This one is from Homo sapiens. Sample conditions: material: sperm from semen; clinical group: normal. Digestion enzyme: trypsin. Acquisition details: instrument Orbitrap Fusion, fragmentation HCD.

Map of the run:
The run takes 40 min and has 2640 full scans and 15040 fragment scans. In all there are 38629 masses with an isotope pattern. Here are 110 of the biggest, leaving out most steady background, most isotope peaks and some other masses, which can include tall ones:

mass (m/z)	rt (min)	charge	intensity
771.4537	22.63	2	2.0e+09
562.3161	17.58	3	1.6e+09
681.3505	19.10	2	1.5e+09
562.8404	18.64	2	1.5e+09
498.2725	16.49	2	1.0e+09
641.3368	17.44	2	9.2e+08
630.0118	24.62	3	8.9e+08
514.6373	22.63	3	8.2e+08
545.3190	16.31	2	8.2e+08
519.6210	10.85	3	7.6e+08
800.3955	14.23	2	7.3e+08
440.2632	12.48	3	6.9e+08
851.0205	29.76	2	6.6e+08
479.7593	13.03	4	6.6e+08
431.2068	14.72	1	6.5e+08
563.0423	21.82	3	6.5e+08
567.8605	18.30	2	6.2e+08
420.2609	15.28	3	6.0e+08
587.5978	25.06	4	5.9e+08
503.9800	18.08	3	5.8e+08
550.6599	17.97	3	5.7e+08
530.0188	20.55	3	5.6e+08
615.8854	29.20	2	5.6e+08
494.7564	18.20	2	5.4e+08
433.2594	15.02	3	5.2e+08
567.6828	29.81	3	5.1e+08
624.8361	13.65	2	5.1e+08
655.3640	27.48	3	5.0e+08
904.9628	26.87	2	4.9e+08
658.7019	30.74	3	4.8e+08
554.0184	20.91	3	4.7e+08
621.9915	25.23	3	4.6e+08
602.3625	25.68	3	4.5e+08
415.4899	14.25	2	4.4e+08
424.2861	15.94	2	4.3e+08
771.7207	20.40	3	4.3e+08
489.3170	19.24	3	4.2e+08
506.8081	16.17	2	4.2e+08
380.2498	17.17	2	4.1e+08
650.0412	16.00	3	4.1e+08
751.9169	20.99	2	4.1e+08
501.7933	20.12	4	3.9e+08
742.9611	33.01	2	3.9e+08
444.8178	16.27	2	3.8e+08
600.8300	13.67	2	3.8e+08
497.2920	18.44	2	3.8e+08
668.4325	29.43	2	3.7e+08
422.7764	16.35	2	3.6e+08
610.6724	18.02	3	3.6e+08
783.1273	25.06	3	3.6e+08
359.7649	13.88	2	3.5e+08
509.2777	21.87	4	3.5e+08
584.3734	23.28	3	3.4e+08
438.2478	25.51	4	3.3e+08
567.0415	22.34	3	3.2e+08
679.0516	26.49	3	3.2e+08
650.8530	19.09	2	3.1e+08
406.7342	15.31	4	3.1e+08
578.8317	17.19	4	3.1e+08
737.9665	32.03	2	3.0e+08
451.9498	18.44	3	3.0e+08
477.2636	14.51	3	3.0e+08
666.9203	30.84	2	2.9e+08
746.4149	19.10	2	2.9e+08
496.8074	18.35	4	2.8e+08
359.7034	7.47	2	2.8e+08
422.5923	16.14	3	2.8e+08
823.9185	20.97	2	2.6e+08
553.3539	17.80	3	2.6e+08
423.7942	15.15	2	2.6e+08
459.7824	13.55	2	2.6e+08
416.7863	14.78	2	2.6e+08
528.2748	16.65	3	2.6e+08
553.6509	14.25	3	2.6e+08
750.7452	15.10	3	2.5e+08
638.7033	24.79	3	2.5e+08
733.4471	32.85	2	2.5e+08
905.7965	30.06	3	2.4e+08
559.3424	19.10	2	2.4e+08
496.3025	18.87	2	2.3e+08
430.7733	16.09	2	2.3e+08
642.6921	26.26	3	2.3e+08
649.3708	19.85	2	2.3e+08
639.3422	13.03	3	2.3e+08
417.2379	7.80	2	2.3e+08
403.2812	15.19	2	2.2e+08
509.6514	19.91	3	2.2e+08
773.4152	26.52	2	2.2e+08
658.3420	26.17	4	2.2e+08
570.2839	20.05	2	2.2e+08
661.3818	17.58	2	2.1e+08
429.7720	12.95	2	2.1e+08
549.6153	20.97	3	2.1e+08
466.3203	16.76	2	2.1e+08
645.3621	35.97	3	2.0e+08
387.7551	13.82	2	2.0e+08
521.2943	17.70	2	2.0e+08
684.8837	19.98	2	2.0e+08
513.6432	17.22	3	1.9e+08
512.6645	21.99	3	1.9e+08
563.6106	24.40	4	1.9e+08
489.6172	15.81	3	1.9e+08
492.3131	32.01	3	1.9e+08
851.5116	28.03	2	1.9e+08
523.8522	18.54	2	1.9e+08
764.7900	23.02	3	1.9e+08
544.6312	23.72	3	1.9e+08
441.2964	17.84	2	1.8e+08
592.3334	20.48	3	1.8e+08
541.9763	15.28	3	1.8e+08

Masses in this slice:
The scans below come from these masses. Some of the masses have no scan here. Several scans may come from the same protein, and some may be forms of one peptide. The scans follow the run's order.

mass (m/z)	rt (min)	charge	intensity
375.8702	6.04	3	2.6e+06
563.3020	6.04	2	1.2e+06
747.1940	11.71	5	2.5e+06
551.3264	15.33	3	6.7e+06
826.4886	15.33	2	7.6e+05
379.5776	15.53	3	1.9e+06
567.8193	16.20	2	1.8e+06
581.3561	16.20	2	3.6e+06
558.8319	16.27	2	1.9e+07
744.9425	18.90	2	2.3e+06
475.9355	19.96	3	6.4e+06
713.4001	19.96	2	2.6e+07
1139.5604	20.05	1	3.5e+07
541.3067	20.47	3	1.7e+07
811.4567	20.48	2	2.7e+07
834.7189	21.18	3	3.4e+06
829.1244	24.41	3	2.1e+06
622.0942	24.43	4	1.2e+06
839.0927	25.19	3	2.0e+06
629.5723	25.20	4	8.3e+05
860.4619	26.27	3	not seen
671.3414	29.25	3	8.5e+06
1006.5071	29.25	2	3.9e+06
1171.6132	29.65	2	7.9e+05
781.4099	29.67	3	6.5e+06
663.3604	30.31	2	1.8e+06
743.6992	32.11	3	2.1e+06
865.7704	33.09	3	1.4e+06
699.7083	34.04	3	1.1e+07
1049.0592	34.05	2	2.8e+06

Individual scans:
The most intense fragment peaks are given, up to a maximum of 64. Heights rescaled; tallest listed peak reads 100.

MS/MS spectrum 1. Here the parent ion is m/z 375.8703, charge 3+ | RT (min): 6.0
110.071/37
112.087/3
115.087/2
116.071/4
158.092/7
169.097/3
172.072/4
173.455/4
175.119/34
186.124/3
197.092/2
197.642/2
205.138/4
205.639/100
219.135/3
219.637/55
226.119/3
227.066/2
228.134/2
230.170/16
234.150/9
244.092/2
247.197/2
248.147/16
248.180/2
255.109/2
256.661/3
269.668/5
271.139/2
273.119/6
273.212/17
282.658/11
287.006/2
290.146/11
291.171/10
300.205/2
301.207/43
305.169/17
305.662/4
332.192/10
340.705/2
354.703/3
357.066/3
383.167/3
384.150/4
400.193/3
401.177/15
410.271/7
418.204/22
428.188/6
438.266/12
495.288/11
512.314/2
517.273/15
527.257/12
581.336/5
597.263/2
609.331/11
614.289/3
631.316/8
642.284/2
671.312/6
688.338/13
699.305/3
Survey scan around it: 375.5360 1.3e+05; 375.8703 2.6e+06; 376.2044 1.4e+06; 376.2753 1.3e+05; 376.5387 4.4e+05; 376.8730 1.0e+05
Annotated peaks: y1+ +R at 175.12, y2+ +D at 290.15, y3+ +Q at 418.20, y4+ +V at 517.27, y5+ +N at 631.32, y6+ +G at 688.34, b1+ +[TMT6plex]-A at 301.21, b2+ +H at 438.27, b2++ at 219.64, b3+ +G at 495.29, b3++ at 248.15, b4+ +N at 609.33, b4++ at 305.17, b5++ +V at 354.70, y1-NH3+ at 158.09, y2-NH3+ at 273.12, y3-H2O+ at 400.19, y3-NH3+ at 401.18, y5-NH3+ at 614.29, y6-NH3+ at 671.31, a1+ at 273.21, a2+ at 410.27, a4+ at 581.34, int(GN) at 172.07, int(VQ) at 228.13, int(QD) at 244.09, int(GNV) at 271.14, immonium H at 110.07, immonium R-NH3 at 112.09, tag ion at 230.17
Candidate peptides: {"[TMT6plex]-AHGNVQDR": 0.99}
From: DNA damage-binding protein 1 (DDB1, Q16531)

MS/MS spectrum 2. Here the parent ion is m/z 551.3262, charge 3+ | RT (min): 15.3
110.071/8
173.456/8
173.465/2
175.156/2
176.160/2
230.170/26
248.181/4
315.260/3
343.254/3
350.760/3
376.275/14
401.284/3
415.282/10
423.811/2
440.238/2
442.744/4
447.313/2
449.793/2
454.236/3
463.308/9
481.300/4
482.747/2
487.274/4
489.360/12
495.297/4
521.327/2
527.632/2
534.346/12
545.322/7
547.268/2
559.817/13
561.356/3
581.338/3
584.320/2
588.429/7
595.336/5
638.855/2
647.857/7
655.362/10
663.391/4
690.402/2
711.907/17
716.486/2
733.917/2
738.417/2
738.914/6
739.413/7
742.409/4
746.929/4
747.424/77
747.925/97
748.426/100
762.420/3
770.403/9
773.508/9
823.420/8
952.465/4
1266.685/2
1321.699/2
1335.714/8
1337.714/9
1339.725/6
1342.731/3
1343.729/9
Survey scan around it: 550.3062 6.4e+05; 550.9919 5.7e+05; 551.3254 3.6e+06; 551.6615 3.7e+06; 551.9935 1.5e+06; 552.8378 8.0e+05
Annotated peaks: y1+ +K[TMT6plex] at 376.28, y2+ +S at 463.31, y3+ +A at 534.35, y4+ +E at 663.39, y5+ +C[Carbamidomethyl] at 823.42, y6+ +E at 952.47, y7++ +K[TMT6plex] at 655.36, b1+ +[TMT6plex]-L at 343.25, b2++ +K[TMT6plex] at 350.76, b3++ +E at 415.28, b4++ +C[Carbamidomethyl] at 495.30, b5++ +E at 559.82, b6++ +A at 595.34, b7++ +S at 638.86, a1+ at 315.26, parent-H2O+++ at 545.32, tag ion at 230.17
Candidate peptides: {"[TMT6plex]-LK[TMT6plex]EC[Carbamidomethyl]EASK[TMT6plex]": 0.99}
From: Olfactomedin-4 (OLFM4, Q6UX06)
Looks chimeric with: [TMT6plex]-QEPWHGENAK[TMT6plex] [z=3] - y2+ at 447.31, b2+ at 487.27, y3+ at 561.36, y4+ at 690.40, y5+ at 747.42, b4+ at 770.40

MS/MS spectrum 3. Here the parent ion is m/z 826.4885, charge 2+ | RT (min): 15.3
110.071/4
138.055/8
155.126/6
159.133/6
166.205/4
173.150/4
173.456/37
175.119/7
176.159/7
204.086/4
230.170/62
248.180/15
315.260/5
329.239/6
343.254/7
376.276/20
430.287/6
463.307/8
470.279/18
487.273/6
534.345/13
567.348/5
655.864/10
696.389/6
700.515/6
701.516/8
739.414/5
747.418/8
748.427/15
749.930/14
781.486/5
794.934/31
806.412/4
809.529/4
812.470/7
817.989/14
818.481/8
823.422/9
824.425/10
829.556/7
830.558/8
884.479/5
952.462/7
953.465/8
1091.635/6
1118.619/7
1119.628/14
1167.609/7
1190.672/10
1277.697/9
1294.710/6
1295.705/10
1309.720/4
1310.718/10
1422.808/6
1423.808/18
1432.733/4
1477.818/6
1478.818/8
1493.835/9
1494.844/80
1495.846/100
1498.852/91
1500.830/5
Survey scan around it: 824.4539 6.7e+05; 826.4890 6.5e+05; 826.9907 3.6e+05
The same neutral mass as scan 2, at another charge and at about the same time. Shared peaks include scan 2's b1+, y1+, y2+, y3+, y5+ and y6+.
Annotated peaks: y1+ +K[TMT6plex] at 376.28, y2+ +S at 463.31, y3+ +A at 534.35, y5+ +C[Carbamidomethyl]E at 823.42, y6+ +E at 952.46, y7+ +K[TMT6plex] at 1309.72, b1+ +[TMT6plex]-L at 343.25, b2+ +K[TMT6plex] at 700.52, b3+ +E at 829.56, b5+ +C[Carbamidomethyl]E at 1118.62, a1+ at 315.26, tag ion at 230.17, y6+ isotope at 953.47
Candidate peptides: {"[TMT6plex]-LK[TMT6plex]EC[Carbamidomethyl]EASK[TMT6plex]": 0.90}
From: Olfactomedin-4 (OLFM4, Q6UX06)

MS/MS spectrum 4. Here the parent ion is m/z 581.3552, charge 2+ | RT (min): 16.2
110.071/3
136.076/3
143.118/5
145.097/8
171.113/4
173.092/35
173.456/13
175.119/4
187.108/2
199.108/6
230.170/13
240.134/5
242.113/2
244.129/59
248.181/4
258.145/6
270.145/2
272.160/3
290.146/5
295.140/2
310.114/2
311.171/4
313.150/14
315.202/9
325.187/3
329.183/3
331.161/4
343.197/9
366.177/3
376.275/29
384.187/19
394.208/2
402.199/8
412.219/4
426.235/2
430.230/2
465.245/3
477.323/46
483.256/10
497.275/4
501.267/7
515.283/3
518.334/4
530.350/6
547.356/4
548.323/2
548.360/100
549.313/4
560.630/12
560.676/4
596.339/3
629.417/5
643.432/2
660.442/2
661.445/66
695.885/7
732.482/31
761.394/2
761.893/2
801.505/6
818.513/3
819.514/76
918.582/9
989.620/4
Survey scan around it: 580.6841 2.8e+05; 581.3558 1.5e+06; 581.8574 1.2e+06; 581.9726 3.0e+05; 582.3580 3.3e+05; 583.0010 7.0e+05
Annotated peaks: y1+ +K[TMT6plex] at 376.28, y2+ +T at 477.32, y3+ +A at 548.36, y4+ +I at 661.45, y5+ +A at 732.48, y6+ +S at 819.51, y7+ +V at 918.58, y8+ +A at 989.62, b2+ +TA at 173.09, b3+ +A at 244.13, b4+ +V at 343.20, b5+ +S at 430.23, b6+ +A at 501.27, y3-H2O+ at 530.35, y4-H2O+ at 643.43, y6-H2O+ at 801.51, b4-H2O+ at 325.19, b5-H2O+ at 412.22, b6-H2O+ at 483.26, b7-H2O+ at 596.34, a2+ at 145.10, a4+ at 315.20, int(AV-CO) at 143.12, int(AV) at 171.11, int(VS) at 187.11, int(AVS-H2O) at 240.13, int(AVS) at 258.15, int(SAI) at 272.16, int(AAVS) at 329.18, tag ion at 230.17
Candidate peptides: {"TAAVSAIATK[TMT6plex]": 0.99}
From: Ketimine reductase mu-crystallin (CRYM, Q14894)

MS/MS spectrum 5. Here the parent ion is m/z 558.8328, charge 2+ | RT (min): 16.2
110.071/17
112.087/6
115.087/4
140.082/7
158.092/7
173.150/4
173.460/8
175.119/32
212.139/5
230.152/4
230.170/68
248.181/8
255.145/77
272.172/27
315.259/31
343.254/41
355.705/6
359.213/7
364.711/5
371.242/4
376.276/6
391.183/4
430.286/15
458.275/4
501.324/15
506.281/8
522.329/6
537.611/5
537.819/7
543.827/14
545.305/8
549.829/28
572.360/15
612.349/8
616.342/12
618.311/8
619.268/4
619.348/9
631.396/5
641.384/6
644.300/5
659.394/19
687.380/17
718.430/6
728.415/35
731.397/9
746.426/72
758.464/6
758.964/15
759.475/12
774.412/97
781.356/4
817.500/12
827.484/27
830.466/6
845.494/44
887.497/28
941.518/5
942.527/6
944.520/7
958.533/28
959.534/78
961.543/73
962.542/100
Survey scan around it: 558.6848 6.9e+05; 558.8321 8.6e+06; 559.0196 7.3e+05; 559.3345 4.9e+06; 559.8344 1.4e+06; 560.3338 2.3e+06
Annotated peaks: y1+ +R at 175.12, y2+ +P at 272.17, y3+ +V at 371.24, y4+ +S at 458.28, y5+ +S at 545.31, y6+ +A at 616.34, y7+ +A at 687.38, y8+ +S at 774.41, b1+ +[TMT6plex]-I at 343.25, b2+ +S at 430.29, b3+ +A at 501.32, b4+ +A at 572.36, b5+ +S at 659.39, b6+ +S at 746.43, b7+ +V at 845.49, y1-NH3+ at 158.09, y2-NH3+ at 255.15, b5-H2O+ at 641.38, b6-H2O+ at 728.42, b7-H2O+ at 827.48, a1+ at 315.26, a5+ at 631.40, a6+ at 718.43, a7+ at 817.50, parent-H2O++ at 549.83, immonium R-NH3 at 112.09, tag ion at 230.17
Candidate peptides: {"[TMT6plex]-ISAASSVPR": 0.99}
From: Endophilin-A3 (SH3GL3, Q99963)

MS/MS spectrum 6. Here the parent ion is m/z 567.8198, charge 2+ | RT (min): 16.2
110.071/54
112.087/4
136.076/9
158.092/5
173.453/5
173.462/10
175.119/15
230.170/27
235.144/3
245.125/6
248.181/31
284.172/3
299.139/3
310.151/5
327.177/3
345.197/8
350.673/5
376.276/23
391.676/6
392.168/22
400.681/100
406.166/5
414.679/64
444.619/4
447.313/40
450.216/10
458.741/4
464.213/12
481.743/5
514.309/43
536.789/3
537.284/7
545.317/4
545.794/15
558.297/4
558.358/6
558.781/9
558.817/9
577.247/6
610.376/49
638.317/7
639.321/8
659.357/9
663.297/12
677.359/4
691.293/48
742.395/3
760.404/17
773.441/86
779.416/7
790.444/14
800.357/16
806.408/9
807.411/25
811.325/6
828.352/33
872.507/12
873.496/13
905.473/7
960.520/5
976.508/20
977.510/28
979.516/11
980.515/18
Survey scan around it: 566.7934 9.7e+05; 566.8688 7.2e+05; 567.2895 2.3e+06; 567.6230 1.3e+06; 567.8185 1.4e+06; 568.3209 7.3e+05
Annotated peaks: y1+ +R at 175.12, y6+ at 677.36, y7+ +L at 790.44, b1+ +[TMT6plex]-D at 345.20, b3+ +LS at 545.32, b4+ +N at 659.36, b5+ +T at 760.40, b6+ +I at 873.50, b7+ +S at 960.52, y1-NH3+ at 158.09, y2-NH3+ at 245.13, b5-H2O+ at 742.40, parent-H2O++ at 558.82, immonium R-NH3 at 112.09, tag ion at 230.17
Candidate peptides: {"[TMT6plex]-DLSNTISR": 0.90}
From: Dual oxidase 1 (DUOX1, Q9NRD9)

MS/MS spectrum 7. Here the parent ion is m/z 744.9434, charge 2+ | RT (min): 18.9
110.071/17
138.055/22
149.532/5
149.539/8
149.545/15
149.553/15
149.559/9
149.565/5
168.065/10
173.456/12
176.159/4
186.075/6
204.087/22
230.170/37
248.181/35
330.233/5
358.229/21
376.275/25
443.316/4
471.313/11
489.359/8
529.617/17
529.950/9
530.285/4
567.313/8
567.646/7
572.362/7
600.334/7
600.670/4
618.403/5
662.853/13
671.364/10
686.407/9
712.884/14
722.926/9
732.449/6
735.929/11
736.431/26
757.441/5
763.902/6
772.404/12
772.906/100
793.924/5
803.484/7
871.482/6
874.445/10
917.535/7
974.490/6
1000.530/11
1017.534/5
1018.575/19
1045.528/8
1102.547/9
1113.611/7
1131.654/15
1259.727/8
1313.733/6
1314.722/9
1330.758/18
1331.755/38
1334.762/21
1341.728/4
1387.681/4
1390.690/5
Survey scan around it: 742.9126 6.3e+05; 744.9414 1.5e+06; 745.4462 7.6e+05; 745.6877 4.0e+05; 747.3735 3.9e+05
Annotated peaks: y1+ +K[TMT6plex] at 376.28, y2+ +L at 489.36, y3+ +E at 618.40, y4+ +N at 732.45, y5+ +A at 803.48, y6+ +N at 917.54, y7+ +T at 1018.58, y8+ +I at 1131.65, b1+ +[TMT6plex]-Q at 358.23, b2+ +I at 471.31, b3+ +T at 572.36, b4+ +N at 686.41, b5+ +A at 757.44, b6+ +N at 871.48, b7+ +E at 1000.53, b8+ +L at 1113.61, a1+ at 330.23, a2+ at 443.32, parent-H2O++ at 735.93, parent-NH3++ at 736.43, tag ion at 230.17
Candidate peptides: {"[TMT6plex]-QITNANELK[TMT6plex]": 0.99}
From: Unconventional myosin-IXb (MYO9B, Q13459)

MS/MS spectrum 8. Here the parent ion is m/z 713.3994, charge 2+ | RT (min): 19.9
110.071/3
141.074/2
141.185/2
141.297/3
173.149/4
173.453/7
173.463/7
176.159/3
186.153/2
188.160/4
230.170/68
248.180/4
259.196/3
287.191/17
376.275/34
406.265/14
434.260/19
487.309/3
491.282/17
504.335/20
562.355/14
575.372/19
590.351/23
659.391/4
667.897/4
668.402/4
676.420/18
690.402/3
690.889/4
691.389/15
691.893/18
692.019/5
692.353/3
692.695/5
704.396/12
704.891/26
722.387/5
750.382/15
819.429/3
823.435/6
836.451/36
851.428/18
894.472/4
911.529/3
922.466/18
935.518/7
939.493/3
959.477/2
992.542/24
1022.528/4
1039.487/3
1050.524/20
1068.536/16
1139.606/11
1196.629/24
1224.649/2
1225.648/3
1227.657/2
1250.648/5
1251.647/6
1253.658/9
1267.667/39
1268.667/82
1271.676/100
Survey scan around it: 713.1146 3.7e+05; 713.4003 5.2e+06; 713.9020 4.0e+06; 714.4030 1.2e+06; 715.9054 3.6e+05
Annotated peaks: y1+ +K[TMT6plex] at 376.28, y2+ +Q at 504.34, y3+ +A at 575.37, y4+ +T at 676.42, y5+ +C[Carbamidomethyl] at 836.45, y6+ +V at 935.52, y7+ +G at 992.54, y8+ +F at 1139.61, b1+ +[TMT6plex]-G at 287.19, b2+ +F at 434.26, b3+ +G at 491.28, b4+ +V at 590.35, b5+ +C[Carbamidomethyl] at 750.38, b6+ +T at 851.43, b7+ +A at 922.47, b8+ +Q at 1050.52, y2-NH3+ at 487.31, y4-NH3+ at 659.39, y5-NH3+ at 819.43, a1+ at 259.20, a2+ at 406.27, a4+ at 562.36, a5+ at 722.39, a6+ at 823.44, a7+ at 894.47, a8+ at 1022.53, parent-H2O++ at 704.40, parent-NH3++ at 704.89, tag ion at 230.17
Candidate peptides: {"[TMT6plex]-GFGVC[Carbamidomethyl]TAQK[TMT6plex]": 0.99}
From: Prostate and testis expressed protein 3 (PATE3, B3GLJ2)

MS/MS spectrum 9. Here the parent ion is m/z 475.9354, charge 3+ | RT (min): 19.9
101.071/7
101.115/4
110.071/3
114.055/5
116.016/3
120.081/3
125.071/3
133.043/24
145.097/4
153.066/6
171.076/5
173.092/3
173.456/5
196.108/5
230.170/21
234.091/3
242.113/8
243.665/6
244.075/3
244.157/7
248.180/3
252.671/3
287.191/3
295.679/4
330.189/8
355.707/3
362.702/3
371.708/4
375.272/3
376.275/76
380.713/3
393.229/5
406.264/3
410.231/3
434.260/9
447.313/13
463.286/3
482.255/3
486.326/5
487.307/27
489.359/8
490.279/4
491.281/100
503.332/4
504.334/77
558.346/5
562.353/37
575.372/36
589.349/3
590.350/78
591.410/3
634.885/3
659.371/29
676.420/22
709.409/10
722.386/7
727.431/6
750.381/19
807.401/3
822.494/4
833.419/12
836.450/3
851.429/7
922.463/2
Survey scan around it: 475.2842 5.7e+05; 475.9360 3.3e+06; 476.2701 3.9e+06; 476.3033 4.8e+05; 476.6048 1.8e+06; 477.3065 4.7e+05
The same neutral mass as scan 8, in a different charge state and at about the same time. The peaks in common include scan 8's b5+, b6+, b7+, y1+, y2+, y3+, y4+ and y5+.
Annotated peaks: y1+ +K[TMT6plex] at 376.28, y2+ +Q at 504.33, y2++ at 252.67, y3+ +A at 575.37, y4+ +T at 676.42, y5+ +C[Carbamidomethyl] at 836.45, b1+ +[TMT6plex]-G at 287.19, b2+ +F at 434.26, b3+ +G at 491.28, b4+ +V at 590.35, b5+ +C[Carbamidomethyl] at 750.38, b6+ +T at 851.43, b7+ +A at 922.46, y2-H2O+ at 486.33, y2-NH3+ at 487.31, y2-NH3++ at 244.16, y3-NH3+ at 558.35, b6-H2O+ at 833.42, a2+ at 406.26, a3+ at 463.29, a4+ at 562.35, a5+ at 722.39, int(TA-CO) at 145.10, int(TA) at 173.09, immonium Q at 101.07, immonium F at 120.08, immonium C(cam) at 133.04, tag ion at 230.17
Candidate peptides: {"[TMT6plex]-GFGVC[Carbamidomethyl]TAQK[TMT6plex]": 0.99}
From: Prostate and testis expressed protein 3 (PATE3, B3GLJ2)

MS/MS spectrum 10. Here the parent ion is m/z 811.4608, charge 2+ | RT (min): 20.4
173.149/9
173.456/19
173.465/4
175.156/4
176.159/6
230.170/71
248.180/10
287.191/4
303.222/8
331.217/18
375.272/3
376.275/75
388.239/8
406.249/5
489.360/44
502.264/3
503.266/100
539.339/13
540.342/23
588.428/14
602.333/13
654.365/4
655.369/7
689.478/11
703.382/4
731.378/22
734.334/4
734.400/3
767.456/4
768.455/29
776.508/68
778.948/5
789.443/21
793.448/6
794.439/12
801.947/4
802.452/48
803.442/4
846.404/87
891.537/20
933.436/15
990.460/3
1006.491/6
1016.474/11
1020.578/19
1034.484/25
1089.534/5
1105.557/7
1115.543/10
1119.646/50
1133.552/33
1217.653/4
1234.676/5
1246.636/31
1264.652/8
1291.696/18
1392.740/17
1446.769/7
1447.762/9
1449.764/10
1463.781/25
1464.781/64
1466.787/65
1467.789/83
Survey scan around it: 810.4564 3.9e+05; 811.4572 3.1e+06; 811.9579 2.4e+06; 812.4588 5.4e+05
Annotated peaks: y1+ +K[TMT6plex] at 376.28, y2+ +L at 489.36, y3+ +V at 588.43, y4+ +T at 689.48, y5+ +S at 776.51, y6+ +D at 891.54, y7+ +E at 1020.58, y8+ +V at 1119.65, y9+ +D at 1234.68, y10+ +G at 1291.70, b1+ +[TMT6plex]-T at 331.22, b2+ +G at 388.24, b3+ +D at 503.27, b4+ +V at 602.33, b5+ +E at 731.38, b6+ +D at 846.40, b7+ +S at 933.44, b8+ +T at 1034.48, b9+ +V at 1133.55, b10+ +L at 1246.64, y9-NH3+ at 1217.65, b8-H2O+ at 1016.47, b9-H2O+ at 1115.54, a1+ at 303.22, a5+ at 703.38, a8+ at 1006.49, a9+ at 1105.56, parent-H2O++ at 802.45, tag ion at 230.17
Candidate peptides: {"[TMT6plex]-TGDVEDSTVLK[TMT6plex]": 0.90}
From: FAS-associated factor 1 (FAF1, Q9UNN5)

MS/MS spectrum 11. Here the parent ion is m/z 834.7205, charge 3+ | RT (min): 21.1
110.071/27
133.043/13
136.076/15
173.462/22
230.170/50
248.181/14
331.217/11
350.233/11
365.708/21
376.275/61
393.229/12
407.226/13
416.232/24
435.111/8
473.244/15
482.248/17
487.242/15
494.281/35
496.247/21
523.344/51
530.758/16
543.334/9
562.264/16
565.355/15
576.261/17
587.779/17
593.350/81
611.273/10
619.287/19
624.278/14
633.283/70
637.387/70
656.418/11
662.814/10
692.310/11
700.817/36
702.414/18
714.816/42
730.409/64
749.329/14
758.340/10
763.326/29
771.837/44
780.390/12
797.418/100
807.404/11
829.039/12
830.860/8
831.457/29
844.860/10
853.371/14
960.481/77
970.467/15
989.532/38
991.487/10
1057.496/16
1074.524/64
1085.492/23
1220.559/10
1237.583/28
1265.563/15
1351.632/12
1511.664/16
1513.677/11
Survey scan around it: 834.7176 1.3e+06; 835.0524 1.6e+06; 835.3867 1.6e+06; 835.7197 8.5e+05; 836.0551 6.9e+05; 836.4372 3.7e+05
Annotated peaks: y1+ +K[TMT6plex] at 376.28, y2+ +F at 523.34, y3+ +N at 637.39, y4+ +C[Carbamidomethyl] at 797.42, y5+ +Y at 960.48, y6+ +N at 1074.52, y7+ +Y at 1237.58, y8+ +N at 1351.63, y9+ +C[Carbamidomethyl] at 1511.66, b1+ +[TMT6plex]-T at 331.22, b2+ +Y at 494.28, b3+ +V at 593.35, b4+ +H at 730.41, b4++ at 365.71, b5+ +T at 831.46, b5++ at 416.23, b6+ +C[Carbamidomethyl] at 991.49, b6++ at 496.25, b7++ +C[Carbamidomethyl] at 576.26, b8+ +N at 1265.56, b8++ at 633.28, b9++ +Y at 714.82, b10++ +N at 771.84, b11++ +Y at 853.37, y4-NH3+ at 780.39, y6-NH3+ at 1057.50, y7-NH3+ at 1220.56, b5-H2O++ at 407.23, b6-H2O++ at 487.24, b8-H2O++ at 624.28, b10-NH3++ at 763.33, b11-NH3++ at 844.86, a3+ at 565.36, a4+ at 702.41, parent-NH3+++ at 829.04, int(C[Carbamidomethyl]C[Carbamidomethyl]N) at 435.11, immonium H at 110.07, immonium C(cam) at 133.04, immonium Y at 136.08, tag ion at 230.17
Candidate peptides: {"[TMT6plex]-TYVHTC[Carbamidomethyl]C[Carbamidomethyl]NYNYC[Carbamidomethyl]NFK[TMT6plex]": 0.99}
From: Prostate and testis expressed protein 3 (PATE3, B3GLJ2)

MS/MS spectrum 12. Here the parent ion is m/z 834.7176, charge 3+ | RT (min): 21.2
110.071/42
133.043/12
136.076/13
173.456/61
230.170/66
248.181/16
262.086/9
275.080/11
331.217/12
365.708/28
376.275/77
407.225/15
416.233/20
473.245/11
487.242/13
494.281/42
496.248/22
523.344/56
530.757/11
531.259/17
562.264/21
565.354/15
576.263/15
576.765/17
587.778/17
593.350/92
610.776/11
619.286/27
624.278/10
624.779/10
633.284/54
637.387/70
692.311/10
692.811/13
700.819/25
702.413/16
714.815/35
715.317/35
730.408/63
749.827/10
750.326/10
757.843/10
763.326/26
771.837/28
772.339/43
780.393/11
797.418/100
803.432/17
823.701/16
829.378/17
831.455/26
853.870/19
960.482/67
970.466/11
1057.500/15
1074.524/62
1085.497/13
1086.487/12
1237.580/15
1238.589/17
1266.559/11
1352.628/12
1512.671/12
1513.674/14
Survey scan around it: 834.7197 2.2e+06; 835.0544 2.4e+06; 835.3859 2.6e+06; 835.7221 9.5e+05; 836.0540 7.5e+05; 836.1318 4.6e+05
The same precursor as scan 11 and at about the same time. The peaks in common include scan 11's b10++, y1+, y2+, y3+, y4+, y5+, y6+ and y7+.
Annotated peaks: y1+ +K[TMT6plex] at 376.28, y2+ +F at 523.34, y3+ +N at 637.39, y4+ +C[Carbamidomethyl] at 797.42, y5+ +Y at 960.48, y6+ +N at 1074.52, y7+ +Y at 1237.58, b1+ +[TMT6plex]-T at 331.22, b2+ +Y at 494.28, b3+ +V at 593.35, b4+ +H at 730.41, b4++ at 365.71, b5+ +T at 831.46, b5++ at 416.23, b6++ +C[Carbamidomethyl] at 496.25, b7++ +C[Carbamidomethyl] at 576.26, b8++ +N at 633.28, b9++ +Y at 714.82, b10++ +N at 771.84, y4-NH3+ at 780.39, y6-NH3+ at 1057.50, b5-H2O++ at 407.23, b6-H2O++ at 487.24, b8-H2O++ at 624.28, b10-NH3++ at 763.33, a3+ at 565.35, a4+ at 702.41, int(TC[Carbamidomethyl]) at 262.09, int(C[Carbamidomethyl]N) at 275.08, immonium H at 110.07, immonium C(cam) at 133.04, immonium Y at 136.08, tag ion at 230.17, b7++ isotope at 576.77, b8-H2O++ isotope at 624.78, b9++ isotope at 715.32, b10++ isotope at 772.34, y7+ isotope at 1238.59
Candidate peptides: {"[TMT6plex]-TYVHTC[Carbamidomethyl]C[Carbamidomethyl]NYNYC[Carbamidomethyl]NFK[TMT6plex]": 0.99}
From: Prostate and testis expressed protein 3 (PATE3, B3GLJ2)

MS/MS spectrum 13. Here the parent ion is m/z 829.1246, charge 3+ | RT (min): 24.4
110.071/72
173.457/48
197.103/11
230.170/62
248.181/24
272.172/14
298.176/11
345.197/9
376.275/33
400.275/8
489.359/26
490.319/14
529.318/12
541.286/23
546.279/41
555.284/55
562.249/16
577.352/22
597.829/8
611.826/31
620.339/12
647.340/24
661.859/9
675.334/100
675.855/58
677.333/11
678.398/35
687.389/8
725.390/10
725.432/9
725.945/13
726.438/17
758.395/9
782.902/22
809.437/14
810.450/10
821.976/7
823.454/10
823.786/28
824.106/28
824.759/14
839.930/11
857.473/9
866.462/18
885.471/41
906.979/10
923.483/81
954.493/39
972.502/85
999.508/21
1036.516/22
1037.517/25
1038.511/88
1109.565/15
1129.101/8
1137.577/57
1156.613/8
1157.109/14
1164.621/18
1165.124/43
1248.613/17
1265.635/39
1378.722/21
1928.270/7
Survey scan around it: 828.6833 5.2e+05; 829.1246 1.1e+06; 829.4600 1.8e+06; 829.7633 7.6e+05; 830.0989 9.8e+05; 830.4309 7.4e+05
Annotated peaks: y1+ +K[TMT6plex] at 376.28, y2+ +L at 489.36, y8++ at 725.43, b2+ +[TMT6plex]-GI at 400.28, b3+ +E at 529.32, b5+ +GT at 687.39, b8+ +YAD at 1036.52, parent-NH3+++ at 823.45, tag ion at 230.17, parent-NH3+++ isotope at 823.79, b8+ isotope at 1037.52
Candidate peptides: {"[TMT6plex]-GIEGTYADLC[Carbamidomethyl]TNK[TMT6plex]DLK[TMT6plex]": 0.90}
From: Long-chain-fatty-acid--CoA ligase 6 (ACSL6, Q9UKU0)

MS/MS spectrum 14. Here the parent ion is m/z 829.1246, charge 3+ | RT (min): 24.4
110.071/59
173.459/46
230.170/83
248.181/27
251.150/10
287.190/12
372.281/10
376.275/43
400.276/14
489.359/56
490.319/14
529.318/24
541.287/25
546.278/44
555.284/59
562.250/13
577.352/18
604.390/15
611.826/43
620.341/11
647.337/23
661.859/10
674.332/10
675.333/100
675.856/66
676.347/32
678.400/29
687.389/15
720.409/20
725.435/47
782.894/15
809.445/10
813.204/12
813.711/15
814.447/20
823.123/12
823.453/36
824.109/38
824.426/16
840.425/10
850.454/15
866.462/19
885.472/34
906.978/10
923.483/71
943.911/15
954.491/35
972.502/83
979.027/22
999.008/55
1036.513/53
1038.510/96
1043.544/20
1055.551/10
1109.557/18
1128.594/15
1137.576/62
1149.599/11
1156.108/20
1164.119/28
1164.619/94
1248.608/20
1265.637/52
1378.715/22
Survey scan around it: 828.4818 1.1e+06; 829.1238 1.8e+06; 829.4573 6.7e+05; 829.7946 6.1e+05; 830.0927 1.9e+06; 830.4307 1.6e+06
The same precursor as scan 13 and at about the same time. Shared peaks include scan 13's b2+, b3+, b5+, b8+, y1+, y2+ and y8++.
Annotated peaks: y1+ +K[TMT6plex] at 376.28, y2+ +L at 489.36, y3+ +D at 604.39, y8++ at 725.44, y13++ at 979.03, y14++ +E at 1043.54, b1+ +[TMT6plex]-G at 287.19, b2+ +I at 400.28, b3+ +E at 529.32, b5+ +GT at 687.39, b6+ +Y at 850.45, b8+ +AD at 1036.51, b9+ +L at 1149.60, b14++ at 999.01, b15++ +L at 1055.55, y10-H2O++ at 809.45, a2+ at 372.28, parent-H2O+++ at 823.12, parent-NH3+++ at 823.45, tag ion at 230.17
Candidate peptides: {"[TMT6plex]-GIEGTYADLC[Carbamidomethyl]TNK[TMT6plex]DLK[TMT6plex]": 0.99}
From: Long-chain-fatty-acid--CoA ligase 6 (ACSL6, Q9UKU0)

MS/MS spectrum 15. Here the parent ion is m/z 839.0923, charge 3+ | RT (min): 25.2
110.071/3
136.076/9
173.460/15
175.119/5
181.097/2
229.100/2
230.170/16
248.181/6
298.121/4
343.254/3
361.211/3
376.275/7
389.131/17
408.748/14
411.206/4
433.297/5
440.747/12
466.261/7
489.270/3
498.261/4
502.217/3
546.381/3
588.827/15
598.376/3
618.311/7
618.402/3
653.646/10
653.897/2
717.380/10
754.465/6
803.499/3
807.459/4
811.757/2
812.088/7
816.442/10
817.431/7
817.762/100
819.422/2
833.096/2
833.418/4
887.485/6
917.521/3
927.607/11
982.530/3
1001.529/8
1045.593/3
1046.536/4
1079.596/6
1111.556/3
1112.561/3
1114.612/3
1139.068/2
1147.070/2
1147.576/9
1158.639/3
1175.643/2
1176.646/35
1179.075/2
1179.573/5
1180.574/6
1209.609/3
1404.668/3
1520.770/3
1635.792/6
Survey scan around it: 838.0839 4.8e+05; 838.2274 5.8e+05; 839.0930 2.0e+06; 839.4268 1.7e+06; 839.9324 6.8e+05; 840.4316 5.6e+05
Annotated peaks: y1+ +R at 175.12, y6++ at 440.75, y7++ +D at 498.26, b1+ +[TMT6plex]-M at 361.21, b2+ +Q at 489.27, b3+ +E at 618.31, b4+ +V at 717.38, b5+ +V at 816.44, b6+ +A at 887.49, b7+ +N at 1001.53, b8+ +L at 1114.61, b11+ +QYD at 1520.77, b12+ +D at 1635.79, y6-CH4SO++ at 408.75, y7-CH4SO++ at 466.26, y8-CH4SO+ at 1046.54, y9-CH4SO+ at 1209.61, parent-CH4SO+++ at 817.76, parent-H2O+++ at 833.10, parent-NH3+++ at 833.42, immonium Y at 136.08, tag ion at 230.17
Candidate peptides: {"[TMT6plex]-MQEVVANLQYDDGSGM[Oxidation]K[TMT6plex]R": 0.99}
From: DNA damage-binding protein 1 (DDB1, Q16531)

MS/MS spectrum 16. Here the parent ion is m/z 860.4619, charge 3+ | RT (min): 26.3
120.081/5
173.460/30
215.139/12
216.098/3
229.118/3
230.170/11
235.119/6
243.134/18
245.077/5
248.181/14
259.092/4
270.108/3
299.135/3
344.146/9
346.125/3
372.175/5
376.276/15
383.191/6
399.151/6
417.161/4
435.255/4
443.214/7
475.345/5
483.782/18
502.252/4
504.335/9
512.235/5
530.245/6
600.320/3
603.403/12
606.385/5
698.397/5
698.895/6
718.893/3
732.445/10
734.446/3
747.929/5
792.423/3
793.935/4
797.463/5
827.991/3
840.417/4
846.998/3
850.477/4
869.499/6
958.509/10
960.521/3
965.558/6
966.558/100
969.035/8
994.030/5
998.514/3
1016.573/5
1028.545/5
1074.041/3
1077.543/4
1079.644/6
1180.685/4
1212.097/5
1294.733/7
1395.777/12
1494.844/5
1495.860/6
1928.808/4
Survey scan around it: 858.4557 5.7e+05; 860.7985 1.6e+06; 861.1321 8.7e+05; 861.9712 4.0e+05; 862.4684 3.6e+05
Annotated peaks: y1+ +K[TMT6plex] at 376.28, y2+ +Q at 504.34, y3+ +V at 603.40, y4+ +E at 732.45, y5+ +H at 869.50, y5++ at 435.26, y6+ +P at 966.56, y6++ at 483.78, y7+ +I at 1079.64, y8+ +T at 1180.69, y9+ +N at 1294.73, y10+ +T at 1395.78, y10++ at 698.40, y11+ +V at 1494.84, y11++ at 747.93, y12++ +V at 797.46, y13++ +V at 847.00, y15++ +DE at 969.04, b2+ +IE at 243.13, b3+ +E at 372.18, b5+ +SA at 530.25, y15-NH3++ at 960.52, y16-H2O++ at 1016.57, b5-H2O+ at 512.24, a2+ at 215.14, a5+ at 502.25, int(TN) at 216.10, int(ID) at 229.12, int(PH) at 235.12, int(DE) at 245.08, int(EE) at 259.09, int(DEV) at 344.15, int(EES) at 346.13, int(EESA) at 417.16, int(DEVV) at 443.21, tag ion at 230.17, y10++ isotope at 698.90, y11+ isotope at 1495.86
Candidate peptides: {"IEESAIDEVVVTNTIPHEVQK[TMT6plex]": 0.99}
From: Phosphoribosyl pyrophosphate synthase-associated protein 2 (PRPSAP2, O60256)

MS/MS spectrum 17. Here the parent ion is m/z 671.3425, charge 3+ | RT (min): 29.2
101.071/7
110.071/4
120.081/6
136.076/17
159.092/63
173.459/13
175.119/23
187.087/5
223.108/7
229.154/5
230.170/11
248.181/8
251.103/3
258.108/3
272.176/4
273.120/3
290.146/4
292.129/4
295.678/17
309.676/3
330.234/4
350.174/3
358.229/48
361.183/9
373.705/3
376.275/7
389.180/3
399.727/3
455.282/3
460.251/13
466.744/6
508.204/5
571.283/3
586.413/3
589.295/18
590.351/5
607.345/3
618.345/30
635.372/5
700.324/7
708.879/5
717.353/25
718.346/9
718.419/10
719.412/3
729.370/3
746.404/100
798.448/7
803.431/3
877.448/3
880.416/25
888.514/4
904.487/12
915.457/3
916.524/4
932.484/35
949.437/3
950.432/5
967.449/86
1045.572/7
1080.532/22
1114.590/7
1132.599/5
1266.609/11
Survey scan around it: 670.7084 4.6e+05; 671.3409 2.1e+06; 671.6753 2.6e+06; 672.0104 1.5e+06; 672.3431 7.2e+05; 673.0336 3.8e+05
Annotated peaks: y1+ +R at 175.12, y2+ +D at 290.15, y3+ +A at 361.18, y4+ +V at 460.25, y5+ +E at 589.30, y6+ +Q at 717.35, y7+ +Y at 880.42, y8+ +S at 967.45, y9+ +L at 1080.53, y10+ +W at 1266.61, b1+ +[TMT6plex]-Q at 358.23, b2+ +P at 455.28, b3+ +Y at 618.35, b4+ +Q at 746.40, b5+ +W at 932.48, b6+ +L at 1045.57, b7+ +S at 1132.60, y2-NH3+ at 273.12, y5-H2O+ at 571.28, y6-NH3+ at 700.32, y6-H2O++ at 350.17, y8-H2O+ at 949.44, b5-NH3+ at 915.46, b7-H2O+ at 1114.59, a1+ at 330.23, a3+ at 590.35, a5+ at 904.49, int(SY-CO) at 223.11, int(SY) at 251.10, int(QE) at 258.11, int(YQ) at 292.13, int(PYQ) at 389.18, int(SYQE) at 508.20, immonium Q at 101.07, immonium Y at 136.08, immonium W at 159.09, tag ion at 230.17
Candidate peptides: {"[TMT6plex]-QPYQWLSYQEVADR": 0.99}
From: Long-chain-fatty-acid--CoA ligase 6 (ACSL6, Q9UKU0)

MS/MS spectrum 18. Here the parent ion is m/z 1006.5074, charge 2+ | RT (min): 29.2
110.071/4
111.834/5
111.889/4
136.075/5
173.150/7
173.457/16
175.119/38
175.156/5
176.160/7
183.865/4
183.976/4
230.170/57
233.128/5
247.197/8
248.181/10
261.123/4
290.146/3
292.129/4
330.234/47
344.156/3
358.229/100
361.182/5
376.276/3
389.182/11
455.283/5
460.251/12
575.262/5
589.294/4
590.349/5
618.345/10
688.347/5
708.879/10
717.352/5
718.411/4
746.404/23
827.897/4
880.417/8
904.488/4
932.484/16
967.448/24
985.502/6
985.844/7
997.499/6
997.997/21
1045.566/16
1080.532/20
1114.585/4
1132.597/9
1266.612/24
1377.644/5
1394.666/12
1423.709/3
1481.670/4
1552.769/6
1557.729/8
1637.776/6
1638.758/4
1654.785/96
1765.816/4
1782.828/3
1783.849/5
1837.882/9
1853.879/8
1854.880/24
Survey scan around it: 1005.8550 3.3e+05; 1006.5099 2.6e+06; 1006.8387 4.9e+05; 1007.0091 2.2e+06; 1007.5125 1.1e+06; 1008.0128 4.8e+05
Same neutral mass as scan 17, at another charge and at about the same time. Recurring here: scan 17's y3+, y4+, y5+, y6+, y7+, y8+, y9+ and y10+.
Annotated peaks: y1+ +R at 175.12, y2+ +D at 290.15, y3+ +A at 361.18, y4+ +V at 460.25, y5+ +E at 589.29, y6+ +Q at 717.35, y7+ +Y at 880.42, y8+ +S at 967.45, y9+ +L at 1080.53, y10+ +W at 1266.61, y11+ +Q at 1394.67, y12+ +Y at 1557.73, y13+ +P at 1654.79, y13++ at 827.90, b1+ +[TMT6plex]-Q at 358.23, b2+ +P at 455.28, b3+ +Y at 618.35, b4+ +Q at 746.40, b5+ +W at 932.48, b6+ +L at 1045.57, b7+ +S at 1132.60, b9+ +YQ at 1423.71, b10+ +E at 1552.77, b13+ +VAD at 1837.88, y3-NH3+ at 344.16, y11-NH3+ at 1377.64, b7-H2O+ at 1114.59, a1+ at 330.23, a3+ at 590.35, a4+ at 718.41, a5+ at 904.49, parent-H2O++ at 997.50, parent-NH3++ at 998.00, int(PY-CO) at 233.13, int(PY) at 261.12, int(YQ) at 292.13, int(PYQ) at 389.18, int(PYQW) at 575.26, int(PYQWL) at 688.35, immonium Y at 136.08, tag ion at 230.17
Candidate peptides: {"[TMT6plex]-QPYQWLSYQEVADR": 0.99}
From: Long-chain-fatty-acid--CoA ligase 6 (ACSL6, Q9UKU0)

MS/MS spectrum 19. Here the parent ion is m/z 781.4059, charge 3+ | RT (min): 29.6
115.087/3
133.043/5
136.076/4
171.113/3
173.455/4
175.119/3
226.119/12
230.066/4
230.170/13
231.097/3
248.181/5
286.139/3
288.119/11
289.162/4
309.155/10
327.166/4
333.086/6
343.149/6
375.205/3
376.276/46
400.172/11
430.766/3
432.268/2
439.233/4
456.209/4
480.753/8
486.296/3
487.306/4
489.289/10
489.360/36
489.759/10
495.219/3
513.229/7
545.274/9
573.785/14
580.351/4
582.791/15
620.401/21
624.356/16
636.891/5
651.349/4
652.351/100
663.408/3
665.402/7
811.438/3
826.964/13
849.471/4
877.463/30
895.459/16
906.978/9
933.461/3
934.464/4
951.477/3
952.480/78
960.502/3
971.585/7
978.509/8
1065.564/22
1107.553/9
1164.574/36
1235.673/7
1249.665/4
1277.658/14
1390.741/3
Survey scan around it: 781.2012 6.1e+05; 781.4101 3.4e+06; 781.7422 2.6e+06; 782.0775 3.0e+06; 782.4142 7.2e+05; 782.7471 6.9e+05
Annotated peaks: y1+ +K[TMT6plex] at 376.28, y2+ +L at 489.36, y3+ +M at 620.40, y5+ +DC[Carbamidomethyl] at 895.46, y6+ +G at 952.48, y7+ +L at 1065.56, y9+ +GL at 1235.67, b2+ +[TMT6plex]-TT at 432.27, b3+ +G at 489.29, b4+ +Y at 652.35, b6+ +PQ at 877.46, b7+ +T at 978.51, b8+ +E at 1107.55, b9+ +G at 1164.57, b10+ +L at 1277.66, b11+ +L at 1390.74, y6-H2O+ at 934.46, b7-H2O+ at 960.50, a4+ at 624.36, a6+ at 849.47, a10+ at 1249.67, int(GL) at 171.11, int(PQ) at 226.12, int(TE) at 231.10, int(LGD) at 286.14, int(TEG) at 288.12, int(PQT-H2O) at 309.16, int(PQT) at 327.17, int(GDC[Carbamidomethyl]) at 333.09, int(PQTE) at 456.21, int(PQTEG) at 513.23, immonium C(cam) at 133.04, immonium Y at 136.08, tag ion at 230.17
Candidate peptides: {"[TMT6plex]-TTGYPQTEGLLGDC[Carbamidomethyl]MLK[TMT6plex]": 0.90}
From: Endophilin-A3 (SH3GL3, Q99963)

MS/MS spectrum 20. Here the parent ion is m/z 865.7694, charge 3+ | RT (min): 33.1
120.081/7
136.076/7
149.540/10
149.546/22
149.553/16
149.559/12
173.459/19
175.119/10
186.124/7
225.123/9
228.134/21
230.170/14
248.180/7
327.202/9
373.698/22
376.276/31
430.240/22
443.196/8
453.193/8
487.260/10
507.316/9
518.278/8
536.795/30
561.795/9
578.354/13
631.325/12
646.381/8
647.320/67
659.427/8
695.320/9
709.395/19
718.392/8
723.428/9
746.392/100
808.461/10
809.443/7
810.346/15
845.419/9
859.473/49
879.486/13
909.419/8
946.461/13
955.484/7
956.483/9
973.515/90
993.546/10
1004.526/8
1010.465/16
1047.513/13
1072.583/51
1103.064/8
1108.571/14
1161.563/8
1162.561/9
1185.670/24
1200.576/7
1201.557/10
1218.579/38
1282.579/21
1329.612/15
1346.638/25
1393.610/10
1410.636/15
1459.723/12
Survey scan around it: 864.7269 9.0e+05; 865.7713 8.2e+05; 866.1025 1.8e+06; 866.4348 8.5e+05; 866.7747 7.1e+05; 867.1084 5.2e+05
Annotated peaks: y1+ +R at 175.12, y3+ +M[Oxidation]M at 453.19, y5+ +EL at 695.32, y6+ +D at 810.35, y7+ +V at 909.42, y8+ +T at 1010.47, y11+ +GNT at 1282.58, y12+ +Q at 1410.64, b3+ +[TMT6plex]-SSN at 518.28, b4+ +E at 647.32, b5+ +V at 746.39, b6+ +L at 859.47, b7+ +N at 973.52, b8+ +V at 1072.58, b9+ +I at 1185.67, y5-CH4SO+ at 631.33, y7-CH4SO+ at 845.42, y8-CH4SO+ at 946.46, y9-CH4SO+ at 1047.51, y10-CH4SO+ at 1161.56, y11-CH4SO+ at 1218.58, y12-CH4SO+ at 1346.64, y12-NH3+ at 1393.61, y13-CH4SO+ at 1459.72, b7-NH3+ at 956.48, a5+ at 718.39, int(LN) at 228.13, int(VLN) at 327.20, tag ion at 230.17, y10-CH4SO+ isotope at 1162.56
Candidate peptides: {"[TMT6plex]-SSNEVLNVIQGNTTVDELM[Oxidation]MR": 0.55, "[TMT6plex]-SSNEVLNVIQGNTTVDELMM[Oxidation]R": 0.45}
Same sequence; the site is what is uncertain.
From: FAS-associated factor 1 (FAF1, Q9UNN5)

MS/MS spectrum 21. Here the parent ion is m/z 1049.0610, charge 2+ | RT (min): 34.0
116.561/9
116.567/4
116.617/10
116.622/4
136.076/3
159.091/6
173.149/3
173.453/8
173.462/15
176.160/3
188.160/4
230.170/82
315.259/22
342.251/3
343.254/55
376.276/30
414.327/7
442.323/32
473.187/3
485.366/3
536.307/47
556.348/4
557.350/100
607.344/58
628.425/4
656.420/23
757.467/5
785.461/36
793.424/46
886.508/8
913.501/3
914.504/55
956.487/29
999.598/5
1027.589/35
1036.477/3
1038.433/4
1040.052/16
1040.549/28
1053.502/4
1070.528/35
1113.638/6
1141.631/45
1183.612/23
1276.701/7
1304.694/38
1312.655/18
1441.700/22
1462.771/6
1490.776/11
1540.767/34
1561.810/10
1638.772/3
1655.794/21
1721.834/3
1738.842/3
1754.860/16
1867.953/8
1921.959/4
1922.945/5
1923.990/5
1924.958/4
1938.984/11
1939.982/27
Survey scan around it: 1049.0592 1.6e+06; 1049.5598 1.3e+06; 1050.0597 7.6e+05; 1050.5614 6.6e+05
Annotated peaks: y1+ +K[TMT6plex] at 376.28, y2+ +C[Carbamidomethyl] at 536.31, y3+ +A at 607.34, y4+ +W at 793.42, y5+ +Y at 956.49, y6+ +N at 1070.53, y7+ +L at 1183.61, y8+ +E at 1312.66, y9+ +E at 1441.70, y10+ +V at 1540.77, y11+ +D at 1655.79, y12+ +V at 1754.86, b1+ +[TMT6plex]-L at 343.25, b2+ +V at 442.32, b3+ +D at 557.35, b4+ +V at 656.42, b5+ +E at 785.46, b6+ +E at 914.50, b7+ +L at 1027.59, b8+ +N at 1141.63, b9+ +Y at 1304.69, b10+ +W at 1490.78, b11+ +A at 1561.81, b12+ +C[Carbamidomethyl] at 1721.83, y6-NH3+ at 1053.50, y11-NH3+ at 1638.77, a1+ at 315.26, a2+ at 414.33, a4+ at 628.43, a5+ at 757.47, a6+ at 886.51, a7+ at 999.60, a8+ at 1113.64, a9+ at 1276.70, a10+ at 1462.77, parent-H2O++ at 1040.05, parent-NH3++ at 1040.55, int(DVEE) at 473.19, immonium Y at 136.08, immonium W at 159.09, tag ion at 230.17
Candidate peptides: {"[TMT6plex]-LVDVEELNYWAC[Carbamidomethyl]K[TMT6plex]": 0.99}
From: Long-chain-fatty-acid--CoA ligase 6 (ACSL6, Q9UKU0)

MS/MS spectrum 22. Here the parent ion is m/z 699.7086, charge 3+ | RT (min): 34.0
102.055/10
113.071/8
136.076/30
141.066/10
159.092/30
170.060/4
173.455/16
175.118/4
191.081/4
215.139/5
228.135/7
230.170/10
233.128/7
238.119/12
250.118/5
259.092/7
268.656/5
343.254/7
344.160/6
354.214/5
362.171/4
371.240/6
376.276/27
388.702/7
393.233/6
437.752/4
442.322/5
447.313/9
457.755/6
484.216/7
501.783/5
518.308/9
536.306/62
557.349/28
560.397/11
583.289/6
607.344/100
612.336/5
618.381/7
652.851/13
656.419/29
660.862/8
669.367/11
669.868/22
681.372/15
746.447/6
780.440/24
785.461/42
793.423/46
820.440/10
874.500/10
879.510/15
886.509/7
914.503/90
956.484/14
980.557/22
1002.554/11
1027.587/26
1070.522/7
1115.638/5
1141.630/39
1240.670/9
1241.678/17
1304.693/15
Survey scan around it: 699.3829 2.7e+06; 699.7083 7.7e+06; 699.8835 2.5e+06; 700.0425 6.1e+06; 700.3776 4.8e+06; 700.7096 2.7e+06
Same neutral mass as scan 21, in a different charge state and at about the same time. Shared peaks include scan 21's b8+, b9+, y1+, y2+, y3+, y4+, y5+ and y6+.
Annotated peaks: y1+ +K[TMT6plex] at 376.28, y2+ +C[Carbamidomethyl] at 536.31, y2++ at 268.66, y3+ +A at 607.34, y4+ +W at 793.42, y5+ +Y at 956.48, y6+ +N at 1070.52, b1+ +[TMT6plex]-L at 343.25, b2+ +V at 442.32, b3+ +D at 557.35, b4+ +V at 656.42, b5+ +E at 785.46, b6+ +E at 914.50, b7+ +L at 1027.59, b8+ +N at 1141.63, b9+ +Y at 1304.69, y4-NH3++ at 388.70, a6+ at 886.51, int(LN) at 228.14, int(EE) at 259.09, immonium E at 102.06, immonium Y at 136.08, immonium W at 159.09, tag ion at 230.17
Candidate peptides: {"[TMT6plex]-LVDVEELNYWAC[Carbamidomethyl]K[TMT6plex]": 0.99}
From: Long-chain-fatty-acid--CoA ligase 6 (ACSL6, Q9UKU0)

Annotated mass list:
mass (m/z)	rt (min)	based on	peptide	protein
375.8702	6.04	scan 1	[TMT6plex]-AHGNVQDR	DDB1
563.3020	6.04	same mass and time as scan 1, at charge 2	[TMT6plex]-AHGNVQDR	DDB1
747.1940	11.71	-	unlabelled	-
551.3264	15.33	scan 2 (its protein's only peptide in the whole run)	[TMT6plex]-LK[TMT6plex]EC[Carbamidomethyl]EASK[TMT6plex]	OLFM4 (rests on one peptide)
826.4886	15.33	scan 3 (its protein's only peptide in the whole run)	[TMT6plex]-LK[TMT6plex]EC[Carbamidomethyl]EASK[TMT6plex]	OLFM4 (rests on one peptide)
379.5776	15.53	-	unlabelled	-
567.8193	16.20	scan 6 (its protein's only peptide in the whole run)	[TMT6plex]-DLSNTISR	DUOX1 (rests on one peptide)
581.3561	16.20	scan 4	TAAVSAIATK[TMT6plex]	CRYM
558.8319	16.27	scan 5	[TMT6plex]-ISAASSVPR	SH3GL3
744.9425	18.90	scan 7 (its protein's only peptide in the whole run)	[TMT6plex]-QITNANELK[TMT6plex]	MYO9B (rests on one peptide)
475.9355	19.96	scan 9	[TMT6plex]-GFGVC[Carbamidomethyl]TAQK[TMT6plex]	PATE3
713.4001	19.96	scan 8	[TMT6plex]-GFGVC[Carbamidomethyl]TAQK[TMT6plex]	PATE3
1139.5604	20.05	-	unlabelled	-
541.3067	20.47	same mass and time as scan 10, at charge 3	[TMT6plex]-TGDVEDSTVLK[TMT6plex]	FAF1
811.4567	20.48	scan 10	[TMT6plex]-TGDVEDSTVLK[TMT6plex]	FAF1
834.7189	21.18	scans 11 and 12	[TMT6plex]-TYVHTC[Carbamidomethyl]C[Carbamidomethyl]NYNYC[Carbamidomethyl]NFK[TMT6plex]	PATE3
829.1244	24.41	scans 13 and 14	[TMT6plex]-GIEGTYADLC[Carbamidomethyl]TNK[TMT6plex]DLK[TMT6plex]	ACSL6
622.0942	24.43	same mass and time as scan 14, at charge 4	[TMT6plex]-GIEGTYADLC[Carbamidomethyl]TNK[TMT6plex]DLK[TMT6plex]	ACSL6
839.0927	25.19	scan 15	[TMT6plex]-MQEVVANLQYDDGSGM[Oxidation]K[TMT6plex]R	DDB1
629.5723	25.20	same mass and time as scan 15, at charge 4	[TMT6plex]-MQEVVANLQYDDGSGM[Oxidation]K[TMT6plex]R	DDB1
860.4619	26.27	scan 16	IEESAIDEVVVTNTIPHEVQK[TMT6plex]	PRPSAP2
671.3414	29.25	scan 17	[TMT6plex]-QPYQWLSYQEVADR	ACSL6
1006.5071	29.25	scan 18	[TMT6plex]-QPYQWLSYQEVADR	ACSL6
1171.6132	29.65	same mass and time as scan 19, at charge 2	[TMT6plex]-TTGYPQTEGLLGDC[Carbamidomethyl]MLK[TMT6plex]	SH3GL3
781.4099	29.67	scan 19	[TMT6plex]-TTGYPQTEGLLGDC[Carbamidomethyl]MLK[TMT6plex]	SH3GL3
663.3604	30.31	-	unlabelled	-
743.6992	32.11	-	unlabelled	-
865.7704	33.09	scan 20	[TMT6plex]-SSNEVLNVIQGNTTVDELM[Oxidation]MR (site uncertain)	FAF1
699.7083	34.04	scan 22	[TMT6plex]-LVDVEELNYWAC[Carbamidomethyl]K[TMT6plex]	ACSL6
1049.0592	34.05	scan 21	[TMT6plex]-LVDVEELNYWAC[Carbamidomethyl]K[TMT6plex]	ACSL6

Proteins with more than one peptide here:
- Scans 1 and 15: 2 peptides of DNA damage-binding protein 1 (DDB1, Q16531). These scans cover residues 104-111 and 1105-1122 of its 1140 residues.
- Scans 5 and 19: 2 peptides of Endophilin-A3 (SH3GL3, Q99963). These scans cover residues 83-99 and 244-252 of its 347 residues.
- Scans 8, 9, 11 and 12: 2 peptides of Prostate and testis expressed protein 3 (PATE3, B3GLJ2). These scans cover residues 38-46 and 83-97 of its 98 residues.
- Scans 10 and 20: 2 peptides of FAS-associated factor 1 (FAF1, Q9UNN5). These scans cover residues 147-157 and 459-479 of its 650 residues.
- Scans 13, 14, 17, 18, 21 and 22: 3 peptides of Long-chain-fatty-acid--CoA ligase 6 (ACSL6, Q9UKU0). These scans cover residues 116-129, 491-503 and 616-631 of its 697 residues.